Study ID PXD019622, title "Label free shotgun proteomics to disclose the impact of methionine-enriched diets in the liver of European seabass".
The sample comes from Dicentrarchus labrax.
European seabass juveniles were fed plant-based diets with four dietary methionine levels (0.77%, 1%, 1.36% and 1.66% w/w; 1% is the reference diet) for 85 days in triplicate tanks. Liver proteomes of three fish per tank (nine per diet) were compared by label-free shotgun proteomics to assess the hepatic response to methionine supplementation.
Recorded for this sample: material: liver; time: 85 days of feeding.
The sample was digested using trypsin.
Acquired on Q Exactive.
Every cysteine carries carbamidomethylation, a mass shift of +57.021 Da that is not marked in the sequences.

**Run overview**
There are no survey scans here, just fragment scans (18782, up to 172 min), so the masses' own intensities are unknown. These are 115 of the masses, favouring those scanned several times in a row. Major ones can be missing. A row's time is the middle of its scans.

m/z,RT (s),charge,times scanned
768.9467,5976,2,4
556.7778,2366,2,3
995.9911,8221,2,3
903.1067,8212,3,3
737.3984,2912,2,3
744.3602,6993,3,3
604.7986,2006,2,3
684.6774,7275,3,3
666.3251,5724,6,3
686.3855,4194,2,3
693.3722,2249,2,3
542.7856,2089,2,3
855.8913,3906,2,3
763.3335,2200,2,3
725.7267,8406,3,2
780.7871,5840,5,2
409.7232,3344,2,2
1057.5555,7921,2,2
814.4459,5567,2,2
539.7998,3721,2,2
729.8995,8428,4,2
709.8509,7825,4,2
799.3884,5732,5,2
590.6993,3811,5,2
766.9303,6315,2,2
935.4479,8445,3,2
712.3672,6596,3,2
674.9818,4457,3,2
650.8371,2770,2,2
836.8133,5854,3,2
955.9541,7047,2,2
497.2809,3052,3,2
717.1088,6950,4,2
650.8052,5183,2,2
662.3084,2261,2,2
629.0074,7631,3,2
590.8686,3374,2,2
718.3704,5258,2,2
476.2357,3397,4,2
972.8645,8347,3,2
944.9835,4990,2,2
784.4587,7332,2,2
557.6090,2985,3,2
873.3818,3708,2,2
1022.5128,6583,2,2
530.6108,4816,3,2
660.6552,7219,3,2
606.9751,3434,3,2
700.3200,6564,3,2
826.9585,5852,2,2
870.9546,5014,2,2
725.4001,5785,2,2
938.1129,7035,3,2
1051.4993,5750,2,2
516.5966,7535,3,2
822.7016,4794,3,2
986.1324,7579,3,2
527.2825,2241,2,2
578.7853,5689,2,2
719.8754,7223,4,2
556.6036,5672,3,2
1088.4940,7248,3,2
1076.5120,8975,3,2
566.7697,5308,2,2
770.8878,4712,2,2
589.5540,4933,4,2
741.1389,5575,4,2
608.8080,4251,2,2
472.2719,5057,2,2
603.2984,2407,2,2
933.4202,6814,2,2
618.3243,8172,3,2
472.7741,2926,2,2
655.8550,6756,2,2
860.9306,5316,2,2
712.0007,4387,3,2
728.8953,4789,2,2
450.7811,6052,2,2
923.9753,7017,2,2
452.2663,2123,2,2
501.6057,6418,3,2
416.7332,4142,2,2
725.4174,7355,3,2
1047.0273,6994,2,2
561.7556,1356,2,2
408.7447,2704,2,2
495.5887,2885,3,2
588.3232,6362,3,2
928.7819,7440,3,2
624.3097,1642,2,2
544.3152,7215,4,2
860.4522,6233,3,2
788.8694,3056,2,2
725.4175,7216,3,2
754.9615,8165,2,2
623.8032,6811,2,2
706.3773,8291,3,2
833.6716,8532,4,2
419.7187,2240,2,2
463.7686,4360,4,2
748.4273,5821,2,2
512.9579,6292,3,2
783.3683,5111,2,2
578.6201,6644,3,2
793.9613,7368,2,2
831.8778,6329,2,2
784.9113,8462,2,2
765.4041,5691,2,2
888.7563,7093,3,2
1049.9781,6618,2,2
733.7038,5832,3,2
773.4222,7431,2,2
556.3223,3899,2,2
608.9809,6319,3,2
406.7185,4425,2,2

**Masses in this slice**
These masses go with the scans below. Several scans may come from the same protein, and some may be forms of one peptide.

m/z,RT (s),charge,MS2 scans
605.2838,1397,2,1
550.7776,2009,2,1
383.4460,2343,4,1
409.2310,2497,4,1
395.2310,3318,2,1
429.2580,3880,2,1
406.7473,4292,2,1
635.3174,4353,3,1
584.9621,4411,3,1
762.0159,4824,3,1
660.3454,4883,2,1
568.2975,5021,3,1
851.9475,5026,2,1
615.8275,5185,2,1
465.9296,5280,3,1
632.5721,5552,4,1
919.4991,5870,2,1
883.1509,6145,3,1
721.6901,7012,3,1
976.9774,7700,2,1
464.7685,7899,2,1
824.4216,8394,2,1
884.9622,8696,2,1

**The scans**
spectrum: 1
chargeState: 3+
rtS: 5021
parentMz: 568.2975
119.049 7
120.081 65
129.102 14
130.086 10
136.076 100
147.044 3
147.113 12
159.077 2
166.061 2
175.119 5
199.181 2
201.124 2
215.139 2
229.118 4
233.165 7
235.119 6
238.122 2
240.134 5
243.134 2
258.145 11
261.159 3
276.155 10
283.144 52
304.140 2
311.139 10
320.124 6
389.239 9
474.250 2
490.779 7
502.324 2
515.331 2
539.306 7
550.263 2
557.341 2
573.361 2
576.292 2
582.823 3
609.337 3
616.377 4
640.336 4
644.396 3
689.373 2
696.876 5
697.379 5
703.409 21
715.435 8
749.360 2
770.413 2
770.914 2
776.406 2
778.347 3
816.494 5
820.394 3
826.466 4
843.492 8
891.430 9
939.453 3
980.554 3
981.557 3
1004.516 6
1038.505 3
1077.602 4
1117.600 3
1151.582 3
Fragment ions:
F immonium	120.081
y1-18	129.102
y1-17	130.086
Y immonium	136.076
y1	147.113
internal-LD-28	201.124
internal-LE-28	215.139
internal-LD	229.118
internal-FL-28	233.165
internal-PH	235.119
internal-LE	243.134
y2-18	258.145
internal-FL	261.159
y2	276.155
a2	283.144
b2	311.139
y3	389.239
y9^2	490.779
y4	502.324
y10^2	539.306
y5	573.361
internal-PHQAAA	576.292
y11^2	582.823
y12^2	640.336
y6	644.396
y13^2	696.876
y13^2+i	697.379
y7	715.435
y14^2	770.413
y14^2+i	770.914
y8-17	826.466
y8	843.492
y9	980.554
y9+i	981.557
y10	1077.602
Proposed sequence: YFLDSPHQAAAILEK 99%

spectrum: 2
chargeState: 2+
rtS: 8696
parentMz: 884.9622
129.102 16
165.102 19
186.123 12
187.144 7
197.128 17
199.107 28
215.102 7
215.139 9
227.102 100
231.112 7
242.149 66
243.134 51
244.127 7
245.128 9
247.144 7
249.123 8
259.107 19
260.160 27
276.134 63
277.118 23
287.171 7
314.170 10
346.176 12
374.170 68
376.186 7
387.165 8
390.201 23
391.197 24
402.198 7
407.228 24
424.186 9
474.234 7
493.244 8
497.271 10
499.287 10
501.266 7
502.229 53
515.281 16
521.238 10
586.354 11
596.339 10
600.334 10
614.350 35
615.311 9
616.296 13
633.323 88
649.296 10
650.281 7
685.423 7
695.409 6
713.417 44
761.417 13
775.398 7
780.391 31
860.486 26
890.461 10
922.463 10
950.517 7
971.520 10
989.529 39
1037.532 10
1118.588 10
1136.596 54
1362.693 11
Fragment ions:
internal-GK	186.123
a2	187.144
b2-18	197.128
internal-PE-28	199.107
internal-DV	215.102
b2	215.139
internal-PE	227.102
y2-18	242.149
y2-17	243.134
internal-KD	244.127
internal-FP	245.128
internal-VF	247.144
internal-FE-28	249.123
internal-FE-18	259.107
y2	260.160
internal-FQ	276.134
internal-FE	277.118
internal-TGK	287.171
internal-DVV	314.170
internal-EFP	374.170
internal-VFE	376.186
y3-17	390.201
internal-TGKD	402.198
y3	407.228
internal-FEF	424.186
b5-18	497.271
internal-PEFQ	502.229
b5	515.281
internal-FEFP	521.238
a6	586.354
b6-18	596.339
b6	614.350
y5-18	615.311
y5-17	616.296
y5	633.323
a7	685.423
b7-18	695.409
b7	713.417
y6	780.391
b8	860.486
b9-18	971.520
b9	989.529
b10-18	1118.588
b10	1136.596
b12	1362.693
Proposed sequence: LTGKDVVFEFPEFQL 99%

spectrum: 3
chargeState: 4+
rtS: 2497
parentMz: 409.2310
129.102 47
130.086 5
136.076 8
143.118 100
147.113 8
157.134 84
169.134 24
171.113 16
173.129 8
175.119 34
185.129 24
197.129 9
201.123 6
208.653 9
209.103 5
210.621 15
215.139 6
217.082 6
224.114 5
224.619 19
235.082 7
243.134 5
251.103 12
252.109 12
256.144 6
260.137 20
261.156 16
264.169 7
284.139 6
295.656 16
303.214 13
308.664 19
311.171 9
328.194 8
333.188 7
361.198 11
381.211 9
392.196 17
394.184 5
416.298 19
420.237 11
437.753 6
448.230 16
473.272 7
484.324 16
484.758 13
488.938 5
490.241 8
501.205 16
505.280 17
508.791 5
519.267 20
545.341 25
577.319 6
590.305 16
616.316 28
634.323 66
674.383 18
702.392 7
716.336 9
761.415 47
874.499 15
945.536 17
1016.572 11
Fragment ions:
a2	143.118
b2	171.113
y1	175.119
y3^2	208.653
y4-18^2	264.169
y2	303.214
internal-PVN	311.171
y6^2	381.211
internal-NHAA	394.184
y3	416.298
y7^2	437.753
internal-PVNH	448.230
y8^2	473.272
y9^2	508.791
internal-PVNHA	519.267
y4	545.341
y10^2	577.319
internal-PVNHAA	590.305
y5	674.383
y6	761.415
y7	874.499
y8	945.536
y9	1016.572
Proposed sequence: GLPVNHAALSEELKR 99%

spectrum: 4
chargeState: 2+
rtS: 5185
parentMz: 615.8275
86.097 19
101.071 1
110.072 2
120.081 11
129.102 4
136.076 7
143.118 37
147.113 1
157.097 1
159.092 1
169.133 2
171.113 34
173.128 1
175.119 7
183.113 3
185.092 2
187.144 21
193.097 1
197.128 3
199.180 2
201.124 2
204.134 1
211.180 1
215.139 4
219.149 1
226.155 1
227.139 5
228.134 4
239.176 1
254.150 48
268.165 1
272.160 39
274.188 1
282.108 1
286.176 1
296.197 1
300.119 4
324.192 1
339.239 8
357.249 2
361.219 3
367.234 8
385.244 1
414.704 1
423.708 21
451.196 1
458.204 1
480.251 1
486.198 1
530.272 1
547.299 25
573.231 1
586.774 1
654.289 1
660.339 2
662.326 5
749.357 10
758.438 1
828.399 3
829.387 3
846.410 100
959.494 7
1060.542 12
Fragment ions:
L/I immonium	86.097
a2	143.118
internal-PS-28	157.097
W immonium	159.092
b2	171.113
internal-VT-28	173.128
y1	175.119
internal-VT-18	183.113
internal-PS	185.092
internal-TL-28	187.144
internal-TL-18	197.128
internal-VT	201.124
internal-TL	215.139
b3-18	254.150
b3	272.160
y2	274.188
internal-PSD-18	282.108
internal-PSD	300.119
a4	357.249
y3	361.219
b4-18	367.234
b4	385.244
y7-18^2	414.704
y7^2	423.708
y8^2	480.251
internal-PSDW	486.198
y4-17	530.272
y4	547.299
internal-PSDWS	573.231
y5	662.326
y6	749.357
y7-18	828.399
y7-17	829.387
y7	846.410
y8	959.494
y9	1060.542
Proposed sequence: AVTLPSDWSVR 99%

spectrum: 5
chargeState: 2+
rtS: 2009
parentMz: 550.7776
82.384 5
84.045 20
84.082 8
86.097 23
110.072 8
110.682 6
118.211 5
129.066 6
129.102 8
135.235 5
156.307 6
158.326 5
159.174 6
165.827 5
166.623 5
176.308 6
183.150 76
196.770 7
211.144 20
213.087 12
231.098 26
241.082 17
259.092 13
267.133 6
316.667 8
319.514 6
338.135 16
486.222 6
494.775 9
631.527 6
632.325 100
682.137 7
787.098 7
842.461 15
Fragment ions:
E-18 immonium	84.045
K-17 immonium	84.082
L/I immonium	86.097
y1-18	129.102
internal-PI-28	183.150
internal-PI	211.144
a2	231.098
b2-18	241.082
b2	259.092
y6^2	316.667
b3-18	338.135
internal-PSSVD	486.222
y6	632.325
y8	842.461
Proposed sequence: EEPIPSSVDK 60%

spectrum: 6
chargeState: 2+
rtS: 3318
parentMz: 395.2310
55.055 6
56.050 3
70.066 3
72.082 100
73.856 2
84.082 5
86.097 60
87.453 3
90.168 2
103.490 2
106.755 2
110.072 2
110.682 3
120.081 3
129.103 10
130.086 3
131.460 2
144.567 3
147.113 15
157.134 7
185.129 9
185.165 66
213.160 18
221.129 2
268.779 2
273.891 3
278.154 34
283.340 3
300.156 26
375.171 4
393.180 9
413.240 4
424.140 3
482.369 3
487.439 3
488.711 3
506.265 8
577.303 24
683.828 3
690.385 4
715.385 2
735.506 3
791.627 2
Fragment ions:
V immonium	72.082
K-17 immonium	84.082
L/I immonium	86.097
y1-18	129.103
y1-17	130.086
y1	147.113
internal-LA-28	157.134
internal-LA	185.129
a2	185.165
b2	213.160
y2	278.154
internal-ALD	300.156
y3-18	375.171
y3	393.180
internal-LALD	413.240
y4	506.265
y5	577.303
y6	690.385
Proposed sequence: VLALDMK 99%

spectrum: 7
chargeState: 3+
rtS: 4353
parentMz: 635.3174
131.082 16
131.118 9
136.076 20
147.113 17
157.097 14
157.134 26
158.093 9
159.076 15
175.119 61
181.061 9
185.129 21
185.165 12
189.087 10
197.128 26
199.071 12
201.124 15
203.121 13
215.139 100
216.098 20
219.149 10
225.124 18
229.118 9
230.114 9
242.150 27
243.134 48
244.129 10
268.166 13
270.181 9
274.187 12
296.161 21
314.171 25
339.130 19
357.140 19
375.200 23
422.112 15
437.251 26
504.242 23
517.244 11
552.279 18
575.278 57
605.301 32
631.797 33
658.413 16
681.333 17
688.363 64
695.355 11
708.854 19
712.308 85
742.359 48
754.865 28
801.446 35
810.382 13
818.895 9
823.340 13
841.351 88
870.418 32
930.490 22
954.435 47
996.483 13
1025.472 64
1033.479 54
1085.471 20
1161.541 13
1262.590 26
Fragment ions:
y1-17	158.093
y1	175.119
a2	189.087
b2-18	199.071
internal-LAE-18	296.161
internal-LAE	314.171
b4-18	357.140
y3	375.200
y4	504.242
y5	575.278
y6	688.363
y13^2	708.854
y7	801.446
y8	930.490
b11-18	1085.471
Proposed sequence: ESGTIDGADKEILAEAER 90%

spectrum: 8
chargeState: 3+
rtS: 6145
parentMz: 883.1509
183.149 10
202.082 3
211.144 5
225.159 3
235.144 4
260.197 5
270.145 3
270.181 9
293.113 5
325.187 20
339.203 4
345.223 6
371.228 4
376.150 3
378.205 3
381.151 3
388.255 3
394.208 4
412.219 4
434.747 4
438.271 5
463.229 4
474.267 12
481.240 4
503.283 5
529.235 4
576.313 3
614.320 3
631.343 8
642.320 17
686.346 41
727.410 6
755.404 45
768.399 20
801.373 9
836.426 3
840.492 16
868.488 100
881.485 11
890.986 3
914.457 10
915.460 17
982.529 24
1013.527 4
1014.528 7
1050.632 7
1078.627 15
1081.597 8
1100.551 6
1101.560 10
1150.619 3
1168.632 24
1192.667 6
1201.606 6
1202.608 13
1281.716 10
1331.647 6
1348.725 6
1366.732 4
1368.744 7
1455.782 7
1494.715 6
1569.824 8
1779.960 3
Fragment ions:
internal-LP-28	183.149
internal-NS	202.082
internal-LP	211.144
y2	260.197
internal-PIN	325.187
y3-17	371.228
b6^2	378.205
internal-HQD	381.151
y3	388.255
internal-PINS	412.219
b7^2	434.747
internal-LPIN	438.271
b8-18^2	474.267
y4	503.283
b4	529.235
y5-17	614.320
y5	631.343
b5	642.320
a6	727.410
b6	755.404
y6	768.399
a7	840.492
b7	868.488
y7	881.485
y8	982.529
a9	1050.632
b9	1078.627
y9	1081.597
y10-18	1150.619
y10	1168.632
b10	1192.667
y11	1281.716
b12-18	1348.725
b12	1366.732
y12	1368.744
y13	1455.782
y14	1569.824
y16	1779.960
Proposed sequence: RNEELILPINSSLSVTLHQDQLK 99%

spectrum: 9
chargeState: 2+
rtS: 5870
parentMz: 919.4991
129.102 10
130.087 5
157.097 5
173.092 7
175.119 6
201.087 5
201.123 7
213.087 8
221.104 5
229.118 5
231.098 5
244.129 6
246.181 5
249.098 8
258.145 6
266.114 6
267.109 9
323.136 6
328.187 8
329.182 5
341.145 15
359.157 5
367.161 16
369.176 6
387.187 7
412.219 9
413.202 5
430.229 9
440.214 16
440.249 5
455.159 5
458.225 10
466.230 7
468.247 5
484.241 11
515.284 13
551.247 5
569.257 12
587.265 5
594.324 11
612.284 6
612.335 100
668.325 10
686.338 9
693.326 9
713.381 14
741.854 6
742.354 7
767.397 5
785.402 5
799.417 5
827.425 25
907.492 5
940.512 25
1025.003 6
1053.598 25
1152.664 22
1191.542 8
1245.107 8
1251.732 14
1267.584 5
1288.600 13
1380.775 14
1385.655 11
Fragment ions:
y1-18	129.102
y1-17	130.087
internal-GV	157.097
a2	173.092
b2	201.087
internal-VE-28	201.123
internal-VE	229.118
y2	246.181
internal-TGV	258.145
internal-VEV	328.187
internal-INT	329.182
b4-18	341.145
b4	359.157
internal-PPGD	367.161
internal-PGDV	369.176
internal-TGVE	387.187
a5	430.229
b5-18	440.214
b5	458.225
internal-PPGDV	466.230
y5	515.284
b6-18	569.257
b6	587.265
y6-18	594.324
y6	612.335
b7-18	668.325
b7	686.338
y7	713.381
b8-18	767.397
b8	785.402
y8	827.425
y9	940.512
y10	1053.598
y11	1152.664
y12	1251.732
y13	1380.775
Proposed sequence: EATGVEVVLINTPPGDVK 99%

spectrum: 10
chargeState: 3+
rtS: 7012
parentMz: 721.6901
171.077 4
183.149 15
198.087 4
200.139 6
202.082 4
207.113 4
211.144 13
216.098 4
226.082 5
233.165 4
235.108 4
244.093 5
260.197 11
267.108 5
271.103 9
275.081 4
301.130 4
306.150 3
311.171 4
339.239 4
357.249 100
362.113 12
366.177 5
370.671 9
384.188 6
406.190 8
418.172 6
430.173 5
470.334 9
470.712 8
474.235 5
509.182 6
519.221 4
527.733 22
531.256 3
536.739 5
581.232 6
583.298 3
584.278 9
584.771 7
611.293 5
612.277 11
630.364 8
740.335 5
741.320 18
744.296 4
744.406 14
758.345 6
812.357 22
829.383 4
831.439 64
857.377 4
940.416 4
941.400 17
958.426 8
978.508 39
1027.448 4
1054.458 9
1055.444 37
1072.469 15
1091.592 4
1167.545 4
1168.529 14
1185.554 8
Fragment ions:
internal-IP-28	183.149
b2-18	198.087
internal-SN	202.082
internal-FS-28	207.113
internal-IP	211.144
b2	216.098
internal-EN-18	226.082
internal-FS	235.108
internal-EN	244.093
y2	260.197
internal-HE	267.108
internal-NC	275.081
internal-YH	301.130
b5-18^2	306.150
b3-18	311.171
y3-18	339.239
y3	357.249
internal-SNC	362.113
b6-18^2	370.671
b7-18^2	406.190
internal-YHE	430.173
y4	470.334
b8-18^2	470.712
b4-18	474.235
internal-FSNC	509.182
b9-18^2	527.733
b9^2	536.739
b10-18^2	584.278
b10-17^2	584.771
b5-18	611.293
b5-17	612.277
y5	630.364
b6-18	740.335
b6-17	741.320
y6	744.406
b6	758.345
b7-17	812.357
b7	829.383
y7	831.439
b8-18	940.416
b8-17	941.400
b8	958.426
y8	978.508
b9-18	1054.458
b9-17	1055.444
b9	1072.469
y9	1091.592
b10-18	1167.545
b10-17	1168.529
b10	1185.554
Proposed sequence: QSLYHEAENLFSNCIPLK 99%

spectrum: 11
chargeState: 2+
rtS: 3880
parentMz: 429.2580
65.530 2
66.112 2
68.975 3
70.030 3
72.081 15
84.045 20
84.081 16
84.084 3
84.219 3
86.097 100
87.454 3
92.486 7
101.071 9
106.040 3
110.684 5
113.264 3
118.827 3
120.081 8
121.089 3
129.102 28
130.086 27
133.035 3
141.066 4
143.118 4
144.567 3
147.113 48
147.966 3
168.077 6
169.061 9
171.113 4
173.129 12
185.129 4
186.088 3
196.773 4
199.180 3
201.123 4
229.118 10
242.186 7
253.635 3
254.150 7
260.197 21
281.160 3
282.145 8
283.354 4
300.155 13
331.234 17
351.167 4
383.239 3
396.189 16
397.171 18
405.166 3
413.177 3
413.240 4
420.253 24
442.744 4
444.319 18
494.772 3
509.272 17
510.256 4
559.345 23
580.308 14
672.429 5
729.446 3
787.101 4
Fragment ions:
Q-17 immonium	84.045
K-17 immonium	84.081
L/I immonium	86.097
a1	101.071
y1-18	129.102
y1-17	130.086
internal-GL-28	143.118
y1	147.113
b2-18	168.077
b2-17	169.061
internal-GL	171.113
internal-LA	185.129
b2	186.088
internal-LD-28	201.123
internal-LD	229.118
y2-18	242.186
y2	260.197
b3-18	281.160
b3-17	282.145
internal-DLA	300.155
y3	331.234
b4-18	396.189
b4-17	397.171
internal-LDLA	413.240
parent-18^2	420.253
y4	444.319
b5-18	509.272
b5-17	510.256
y5	559.345
b6-18	580.308
y6	672.429
y7	729.446
Proposed sequence: QGLDLALK 99%

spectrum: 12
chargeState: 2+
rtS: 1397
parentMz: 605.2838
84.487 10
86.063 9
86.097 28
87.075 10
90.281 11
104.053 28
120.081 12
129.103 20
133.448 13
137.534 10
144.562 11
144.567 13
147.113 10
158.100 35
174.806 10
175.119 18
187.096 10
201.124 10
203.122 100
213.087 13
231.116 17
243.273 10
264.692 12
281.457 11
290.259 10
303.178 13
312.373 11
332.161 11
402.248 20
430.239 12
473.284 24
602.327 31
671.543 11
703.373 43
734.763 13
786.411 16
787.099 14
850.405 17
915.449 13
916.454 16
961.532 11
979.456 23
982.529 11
Fragment ions:
M immonium	104.053
y1	175.119
a2	203.122
b2	231.116
y2	303.178
a3	332.161
y3	402.248
y4	473.284
y5	602.327
y6	703.373
y7-64	786.411
y7	850.405
y8-64	915.449
y8-64+i	916.454
y8	979.456
Proposed sequence: MVEM[+15.9949]TEAVQR 99%

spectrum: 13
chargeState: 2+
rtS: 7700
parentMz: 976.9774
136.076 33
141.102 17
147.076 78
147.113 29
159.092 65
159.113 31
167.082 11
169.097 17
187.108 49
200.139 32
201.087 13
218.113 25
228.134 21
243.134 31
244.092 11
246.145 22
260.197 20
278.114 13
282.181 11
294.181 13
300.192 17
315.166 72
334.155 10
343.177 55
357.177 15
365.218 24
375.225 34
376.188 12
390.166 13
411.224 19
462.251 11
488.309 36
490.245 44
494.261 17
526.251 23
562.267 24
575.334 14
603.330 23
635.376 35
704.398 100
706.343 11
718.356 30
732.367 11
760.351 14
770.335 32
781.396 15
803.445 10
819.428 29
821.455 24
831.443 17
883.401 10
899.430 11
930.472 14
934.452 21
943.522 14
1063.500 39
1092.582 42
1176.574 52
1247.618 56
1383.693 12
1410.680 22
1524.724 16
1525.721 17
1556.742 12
Fragment ions:
Y immonium	136.076
y1	147.113
a2	159.113
b2-18	169.097
b2	187.108
b3-18	282.181
y2	294.181
b3	300.192
internal-LEN	357.177
y3	365.218
b4-18	411.224
y4	494.261
b5-17	526.251
y6	704.398
b6	706.343
b7-17	760.351
y7	819.428
y8	934.452
y9	1063.500
y10	1176.574
y11	1247.618
y12	1410.680
y13	1524.724
y13+i	1525.721
Proposed sequence: SVLENYALEDDPIEAFK 99%

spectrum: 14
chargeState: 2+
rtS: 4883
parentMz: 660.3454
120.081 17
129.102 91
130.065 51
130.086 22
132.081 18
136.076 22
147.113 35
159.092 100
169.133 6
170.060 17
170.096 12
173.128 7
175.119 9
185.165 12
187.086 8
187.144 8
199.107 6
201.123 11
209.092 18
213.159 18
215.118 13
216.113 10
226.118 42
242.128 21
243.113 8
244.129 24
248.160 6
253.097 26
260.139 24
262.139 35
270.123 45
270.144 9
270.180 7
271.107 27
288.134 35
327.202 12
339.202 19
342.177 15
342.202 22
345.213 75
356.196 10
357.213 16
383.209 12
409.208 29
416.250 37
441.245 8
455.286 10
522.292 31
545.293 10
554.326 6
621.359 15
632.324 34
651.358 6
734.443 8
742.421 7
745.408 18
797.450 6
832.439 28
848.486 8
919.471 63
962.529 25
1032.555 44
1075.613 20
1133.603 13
Fragment ions:
y1-18	129.102
y1-17	130.086
y1	147.113
W immonium	159.092
internal-IS-28	173.128
internal-PT	199.107
internal-IS	201.123
y2	248.160
a2	260.139
b2-18	270.123
internal-APT	270.144
b2	288.134
y3-18	327.202
y3	345.213
b3-18	383.209
y4	416.250
y5	545.293
y6	632.324
y7	745.408
y8	832.439
y9	919.471
y10	1032.555
y11	1133.603
Proposed sequence: WTISSLSEAPTK 99%
Likely interfering peptide: DKLNNLVLFDK [z=2] - b2 244.129, y2 262.139, b3 357.213, y3 409.208, y4 522.292, y5 621.359, y6 734.443, b7 797.450, y7 848.486, y8 962.529, y9 1075.613

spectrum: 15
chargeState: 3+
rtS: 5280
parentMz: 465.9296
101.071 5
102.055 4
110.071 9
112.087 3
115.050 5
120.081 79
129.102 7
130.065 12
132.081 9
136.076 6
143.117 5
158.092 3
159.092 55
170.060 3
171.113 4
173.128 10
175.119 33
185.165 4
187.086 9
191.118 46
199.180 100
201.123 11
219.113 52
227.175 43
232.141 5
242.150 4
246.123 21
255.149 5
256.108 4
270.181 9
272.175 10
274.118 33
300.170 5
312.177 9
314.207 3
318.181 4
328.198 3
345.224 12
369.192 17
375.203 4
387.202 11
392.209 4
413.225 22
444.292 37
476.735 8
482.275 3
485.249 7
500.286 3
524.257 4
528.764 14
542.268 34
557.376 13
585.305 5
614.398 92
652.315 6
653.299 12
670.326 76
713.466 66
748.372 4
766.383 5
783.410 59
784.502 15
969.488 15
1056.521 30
Fragment ions:
Q immonium	101.071
E immonium	102.055
H immonium	110.071
R-17 immonium	112.087
y1-17	158.092
W immonium	159.092
internal-IS-28	173.128
y1	175.119
a2	199.180
internal-IS	201.123
b2	227.175
internal-LQ	242.150
internal-SW-28	246.123
internal-SW-18	256.108
internal-WL-28	272.175
internal-SW	274.118
internal-WL	300.170
y2	312.177
internal-LIS	314.207
internal-ISW-18	369.192
internal-ISW	387.202
y6^2	392.209
y3	413.225
y7-17^2	476.735
y7^2	485.249
internal-LISW	500.286
y4-18	524.257
y8^2	528.764
y4	542.268
y9^2	585.305
y5-18	652.315
y5-17	653.299
y5	670.326
y6-17	766.383
y6	783.410
y7	969.488
y8	1056.521
Proposed sequence: ILISWLQETHR 99%
Likely interfering peptide: FAVGIVIGR [z=2] - b2 219.113, y2 232.141, b3 318.181, y3 345.224, b4 375.203, y4 444.292, y5 557.376, y6 614.398, y7 713.466, y8 784.502

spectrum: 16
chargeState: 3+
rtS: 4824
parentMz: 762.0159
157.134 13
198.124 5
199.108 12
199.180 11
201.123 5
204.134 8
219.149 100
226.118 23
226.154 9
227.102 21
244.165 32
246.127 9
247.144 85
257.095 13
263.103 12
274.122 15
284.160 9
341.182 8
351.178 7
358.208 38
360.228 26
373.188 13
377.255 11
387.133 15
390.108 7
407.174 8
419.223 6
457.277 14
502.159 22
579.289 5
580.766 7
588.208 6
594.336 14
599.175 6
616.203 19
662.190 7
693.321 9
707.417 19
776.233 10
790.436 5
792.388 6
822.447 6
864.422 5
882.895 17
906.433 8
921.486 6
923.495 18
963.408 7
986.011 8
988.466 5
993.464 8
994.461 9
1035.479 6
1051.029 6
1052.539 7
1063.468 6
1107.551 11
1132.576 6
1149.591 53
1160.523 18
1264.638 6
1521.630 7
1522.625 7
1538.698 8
Fragment ions:
internal-PE-28	199.108
a2	219.149
y2-18	226.154
internal-PE	227.102
y2	244.165
internal-LC-28	246.127
b2	247.144
internal-LC	274.122
y3-17	341.182
internal-HVN	351.178
y3	358.208
b3	360.228
internal-VLC	373.188
internal-CPE	387.133
internal-CDN	390.108
y4	457.277
internal-PECD	502.159
y5	594.336
internal-PECDN	616.203
internal-PETDLH	693.321
y6	707.417
y7	822.447
y15^2	882.895
y8	923.495
y9	1052.539
y10	1149.591
y13	1538.698
Proposed sequence: FVLCPECDNPETDLHVNPK 99%

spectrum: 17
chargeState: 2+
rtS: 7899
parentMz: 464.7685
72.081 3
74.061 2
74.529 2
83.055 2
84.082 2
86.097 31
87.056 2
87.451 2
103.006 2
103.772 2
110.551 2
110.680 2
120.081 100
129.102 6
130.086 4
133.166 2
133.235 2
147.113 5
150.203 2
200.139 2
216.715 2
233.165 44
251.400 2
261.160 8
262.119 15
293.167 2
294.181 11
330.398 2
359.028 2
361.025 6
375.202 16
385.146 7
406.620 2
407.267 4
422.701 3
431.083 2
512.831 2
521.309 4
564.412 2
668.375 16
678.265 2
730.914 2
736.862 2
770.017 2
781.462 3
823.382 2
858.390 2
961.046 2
Fragment ions:
K-17 immonium	84.082
L/I immonium	86.097
N immonium	87.056
F immonium	120.081
y1-18	129.102
y1-17	130.086
y1	147.113
a2	233.165
b2	261.160
internal-FN	262.119
y2	294.181
internal-LFN	375.202
y3	407.267
y4	521.309
y5	668.375
y6	781.462
Proposed sequence: FLFNLFK 95%

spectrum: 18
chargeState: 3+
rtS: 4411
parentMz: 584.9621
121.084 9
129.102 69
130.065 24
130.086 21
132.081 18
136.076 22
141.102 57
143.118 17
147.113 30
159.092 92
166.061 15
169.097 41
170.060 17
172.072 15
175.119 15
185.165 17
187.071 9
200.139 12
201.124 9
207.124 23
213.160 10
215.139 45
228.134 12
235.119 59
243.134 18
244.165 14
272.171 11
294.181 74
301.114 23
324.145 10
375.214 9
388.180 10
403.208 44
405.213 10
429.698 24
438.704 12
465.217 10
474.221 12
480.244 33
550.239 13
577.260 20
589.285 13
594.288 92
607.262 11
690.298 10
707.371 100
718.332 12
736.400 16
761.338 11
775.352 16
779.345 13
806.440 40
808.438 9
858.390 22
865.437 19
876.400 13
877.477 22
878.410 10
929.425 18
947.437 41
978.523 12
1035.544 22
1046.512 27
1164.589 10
Fragment ions:
y1-18	129.102
y1-17	130.086
a2	141.102
y1	147.113
W immonium	159.092
b2	169.097
internal-NG	172.072
internal-VI-28	185.165
internal-EG	187.071
internal-IN-28	200.139
internal-PH-28	207.124
internal-VI	213.160
internal-IN	228.134
internal-PH	235.119
y2	294.181
internal-NGE	301.114
internal-HW	324.145
a4	375.214
b7^2	388.180
b4	403.208
y3-18	405.213
b8-18^2	429.698
b8^2	438.704
b9-18^2	465.217
b9^2	474.221
y4	480.244
internal-PHWE	550.239
y5-17	577.260
b5	589.285
y5	594.288
internal-PHWEG	607.262
y6	707.371
b6	718.332
b7	775.352
y7	806.440
b8-18	858.390
b8	876.400
y8	877.477
b9-18	929.425
b9	947.437
y9	978.523
y10	1035.544
b10	1046.512
y11	1164.589
Proposed sequence: PAPHWEGTAVINGEFK 99%

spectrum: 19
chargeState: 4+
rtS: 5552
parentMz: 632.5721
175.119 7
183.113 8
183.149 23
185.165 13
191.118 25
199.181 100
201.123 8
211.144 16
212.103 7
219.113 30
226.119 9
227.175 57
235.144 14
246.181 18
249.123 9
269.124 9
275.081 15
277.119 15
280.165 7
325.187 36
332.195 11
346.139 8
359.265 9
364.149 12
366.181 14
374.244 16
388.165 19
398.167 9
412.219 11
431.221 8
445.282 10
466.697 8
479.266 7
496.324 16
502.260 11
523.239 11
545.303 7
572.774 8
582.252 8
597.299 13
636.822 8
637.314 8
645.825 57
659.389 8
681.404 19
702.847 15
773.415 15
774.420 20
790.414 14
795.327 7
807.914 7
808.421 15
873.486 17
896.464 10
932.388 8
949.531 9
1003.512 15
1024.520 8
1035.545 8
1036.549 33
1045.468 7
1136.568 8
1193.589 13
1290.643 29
Fragment ions: no assignments
Proposed sequence: no reliable match

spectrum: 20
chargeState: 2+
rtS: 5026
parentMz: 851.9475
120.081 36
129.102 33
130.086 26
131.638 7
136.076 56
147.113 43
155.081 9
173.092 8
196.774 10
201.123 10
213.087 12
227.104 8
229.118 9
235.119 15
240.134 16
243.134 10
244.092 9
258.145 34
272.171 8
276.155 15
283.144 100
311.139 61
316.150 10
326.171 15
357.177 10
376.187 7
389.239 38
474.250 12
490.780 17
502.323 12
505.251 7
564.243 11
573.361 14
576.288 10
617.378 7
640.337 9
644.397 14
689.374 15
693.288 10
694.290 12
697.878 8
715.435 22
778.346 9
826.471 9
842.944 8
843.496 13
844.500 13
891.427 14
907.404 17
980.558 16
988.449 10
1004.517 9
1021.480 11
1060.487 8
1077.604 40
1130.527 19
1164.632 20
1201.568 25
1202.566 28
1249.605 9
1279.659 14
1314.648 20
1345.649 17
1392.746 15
The same neutral mass as scan 1, in a different charge state and at about the same time. Recurring here: scan 1's y5, y6, y7, y8, y9, y9^2, y10 and y12^2.
Fragment ions:
F immonium	120.081
y1-18	129.102
y1-17	130.086
Y immonium	136.076
y1	147.113
internal-LD-28	201.123
internal-LD	229.118
internal-PH	235.119
internal-LE	243.134
y2-18	258.145
y2	276.155
a2	283.144
b2	311.139
internal-LDS	316.150
internal-FLD	376.187
y3	389.239
y9^2	490.780
y4	502.323
internal-PHQAA	505.251
y5	573.361
internal-PHQAAA	576.288
y12^2	640.337
y6	644.397
y7	715.435
y8-17	826.471
parent-18^2	842.944
y8	843.496
y8+i	844.500
y9	980.558
b8	988.449
y10	1077.604
b10	1130.527
y11	1164.632
b11	1201.568
b11+i	1202.566
y12	1279.659
b12	1314.648
y13	1392.746
Proposed sequence: YFLDSPHQAAAILEK 99%

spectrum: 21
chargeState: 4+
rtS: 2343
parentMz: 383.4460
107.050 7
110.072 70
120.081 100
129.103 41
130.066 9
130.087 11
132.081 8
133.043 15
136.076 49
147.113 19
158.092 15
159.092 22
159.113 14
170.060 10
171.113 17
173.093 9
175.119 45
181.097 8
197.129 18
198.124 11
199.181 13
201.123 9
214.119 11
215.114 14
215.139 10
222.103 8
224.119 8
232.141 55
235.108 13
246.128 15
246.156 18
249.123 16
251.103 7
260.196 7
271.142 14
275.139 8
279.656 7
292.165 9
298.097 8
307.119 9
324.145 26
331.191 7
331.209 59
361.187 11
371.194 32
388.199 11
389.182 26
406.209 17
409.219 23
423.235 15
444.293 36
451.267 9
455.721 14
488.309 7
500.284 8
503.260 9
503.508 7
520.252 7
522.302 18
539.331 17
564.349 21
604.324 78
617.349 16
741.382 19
Fragment ions:
H immonium	110.072
C(cam) immonium	133.043
Y immonium	136.076
y1-17	158.092
W immonium	159.092
y1	175.119
y2-17	215.114
y2	232.141
b2-17	275.139
b2	292.165
internal-HC	298.097
internal-WH	324.145
y3	331.209
y6^2	371.194
b3-18	388.199
b3-17	389.182
b3	406.209
y4	444.293
b4	503.260
y5	604.324
y6	741.382
Proposed sequence: KYNPTWHCIVGR 99%

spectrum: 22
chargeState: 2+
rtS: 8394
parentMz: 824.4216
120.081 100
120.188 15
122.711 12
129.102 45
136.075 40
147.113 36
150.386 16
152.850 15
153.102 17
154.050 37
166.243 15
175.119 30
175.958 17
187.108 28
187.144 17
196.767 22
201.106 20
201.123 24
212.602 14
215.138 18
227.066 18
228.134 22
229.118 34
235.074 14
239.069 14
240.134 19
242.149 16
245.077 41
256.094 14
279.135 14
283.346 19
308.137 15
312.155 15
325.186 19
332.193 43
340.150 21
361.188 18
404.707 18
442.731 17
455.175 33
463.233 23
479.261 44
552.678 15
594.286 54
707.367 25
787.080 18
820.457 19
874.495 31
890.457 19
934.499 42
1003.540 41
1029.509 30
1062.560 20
Fragment ions:
F immonium	120.081
y1-18	129.102
y1	147.113
b2-18	227.066
b2	245.077
y3	332.193
b3-18	340.150
b4-18	455.175
y4	479.261
y5	594.286
y6	707.367
y7	820.457
y8	934.499
y9	1062.560
Proposed sequence: EDIDLQNLIDFGQK 90%

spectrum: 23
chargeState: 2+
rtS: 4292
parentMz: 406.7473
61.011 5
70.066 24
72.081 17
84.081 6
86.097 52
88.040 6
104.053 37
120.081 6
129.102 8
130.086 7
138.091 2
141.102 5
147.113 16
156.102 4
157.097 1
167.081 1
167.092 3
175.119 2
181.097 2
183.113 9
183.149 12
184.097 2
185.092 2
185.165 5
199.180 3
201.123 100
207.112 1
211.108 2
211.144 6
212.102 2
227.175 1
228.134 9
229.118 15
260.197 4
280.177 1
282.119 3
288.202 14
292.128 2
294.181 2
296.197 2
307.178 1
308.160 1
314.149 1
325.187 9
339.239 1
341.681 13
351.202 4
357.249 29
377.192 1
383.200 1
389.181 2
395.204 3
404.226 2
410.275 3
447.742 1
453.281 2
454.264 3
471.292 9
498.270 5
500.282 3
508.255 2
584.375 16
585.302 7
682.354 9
Fragment ions:
P immonium	70.066
K-17 immonium	84.081
L/I immonium	86.097
a1	88.040
y1-18	129.102
y1-17	130.086
y1	147.113
internal-PI-28	183.149
internal-LL-28	199.180
a2	201.123
b2-18	211.108
internal-PI	211.144
internal-NP	212.102
internal-LL	227.175
internal-LN	228.134
b2	229.118
y2	260.197
internal-LNP	325.187
y3-18	339.239
y3	357.249
y4-18	453.281
y4-17	454.264
y4	471.292
y5	584.375
Proposed sequence: DLLNPIK 99%

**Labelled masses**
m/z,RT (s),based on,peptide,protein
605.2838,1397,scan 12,MVEM[+15.9949]TEAVQR,mvda
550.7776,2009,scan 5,EEPIPSSVDK (uncertain),"ppa1b, if the peptide is right"
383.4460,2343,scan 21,KYNPTWHCIVGR,dynll1
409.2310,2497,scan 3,GLPVNHAALSEELKR,mvda
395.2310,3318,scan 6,VLALDMK,ephx2
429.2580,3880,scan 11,QGLDLALK,hyi
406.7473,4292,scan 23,DLLNPIK,ppa1b
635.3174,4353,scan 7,ESGTIDGADKEILAEAER,eif5
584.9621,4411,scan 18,PAPHWEGTAVINGEFK,prdx4
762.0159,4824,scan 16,FVLCPECDNPETDLHVNPK,eif5
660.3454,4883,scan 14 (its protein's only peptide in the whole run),WTISSLSEAPTK,micos13 (rests on one peptide)
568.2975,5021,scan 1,YFLDSPHQAAAILEK,hyi
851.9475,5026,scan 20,YFLDSPHQAAAILEK,hyi
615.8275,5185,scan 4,AVTLPSDWSVR,ephx2
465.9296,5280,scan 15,ILISWLQETHR,ephx2
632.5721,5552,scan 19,unassigned,-
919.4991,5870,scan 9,EATGVEVVLINTPPGDVK,hyi
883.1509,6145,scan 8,RNEELILPINSSLSVTLHQDQLK,mvda
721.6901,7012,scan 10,QSLYHEAENLFSNCIPLK,psme2
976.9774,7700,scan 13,SVLENYALEDDPIEAFK,timm50
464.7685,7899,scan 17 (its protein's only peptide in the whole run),FLFNLFK,ifih1 (rests on one peptide)
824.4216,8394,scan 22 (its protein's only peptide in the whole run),EDIDLQNLIDFGQK,Tetraspanin-33 (A0A8C4HWV3) (rests on one peptide)
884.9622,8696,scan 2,LTGKDVVFEFPEFQL,rps7

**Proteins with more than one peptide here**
- Scans 1, 9, 11 and 20: 3 peptides of Putative hydroxypyruvate isomerase (hyi, A0A8P4GHF6). These scans cover residues 53-70, 88-95 and 161-175 of its 271 residues.
- Scans 3, 8 and 12: 3 peptides of Diphosphomevalonate decarboxylase (mvda, A0A8P4KAE7). These scans cover residues 33-55, 243-252 and 348-362 of its 406 residues.
- Scans 4, 6 and 15: 3 peptides of AB hydrolase-1 domain-containing protein (ephx2, A0A8C4DTQ7). These scans cover residues 78-88, 287-293 and 540-550 of its 561 residues.
- Scans 7 and 16: 2 peptides of Eukaryotic translation initiation factor 5 (eif5, A0A8C4DTQ0). These scans cover residues 96-114 and 248-265 of its 436 residues.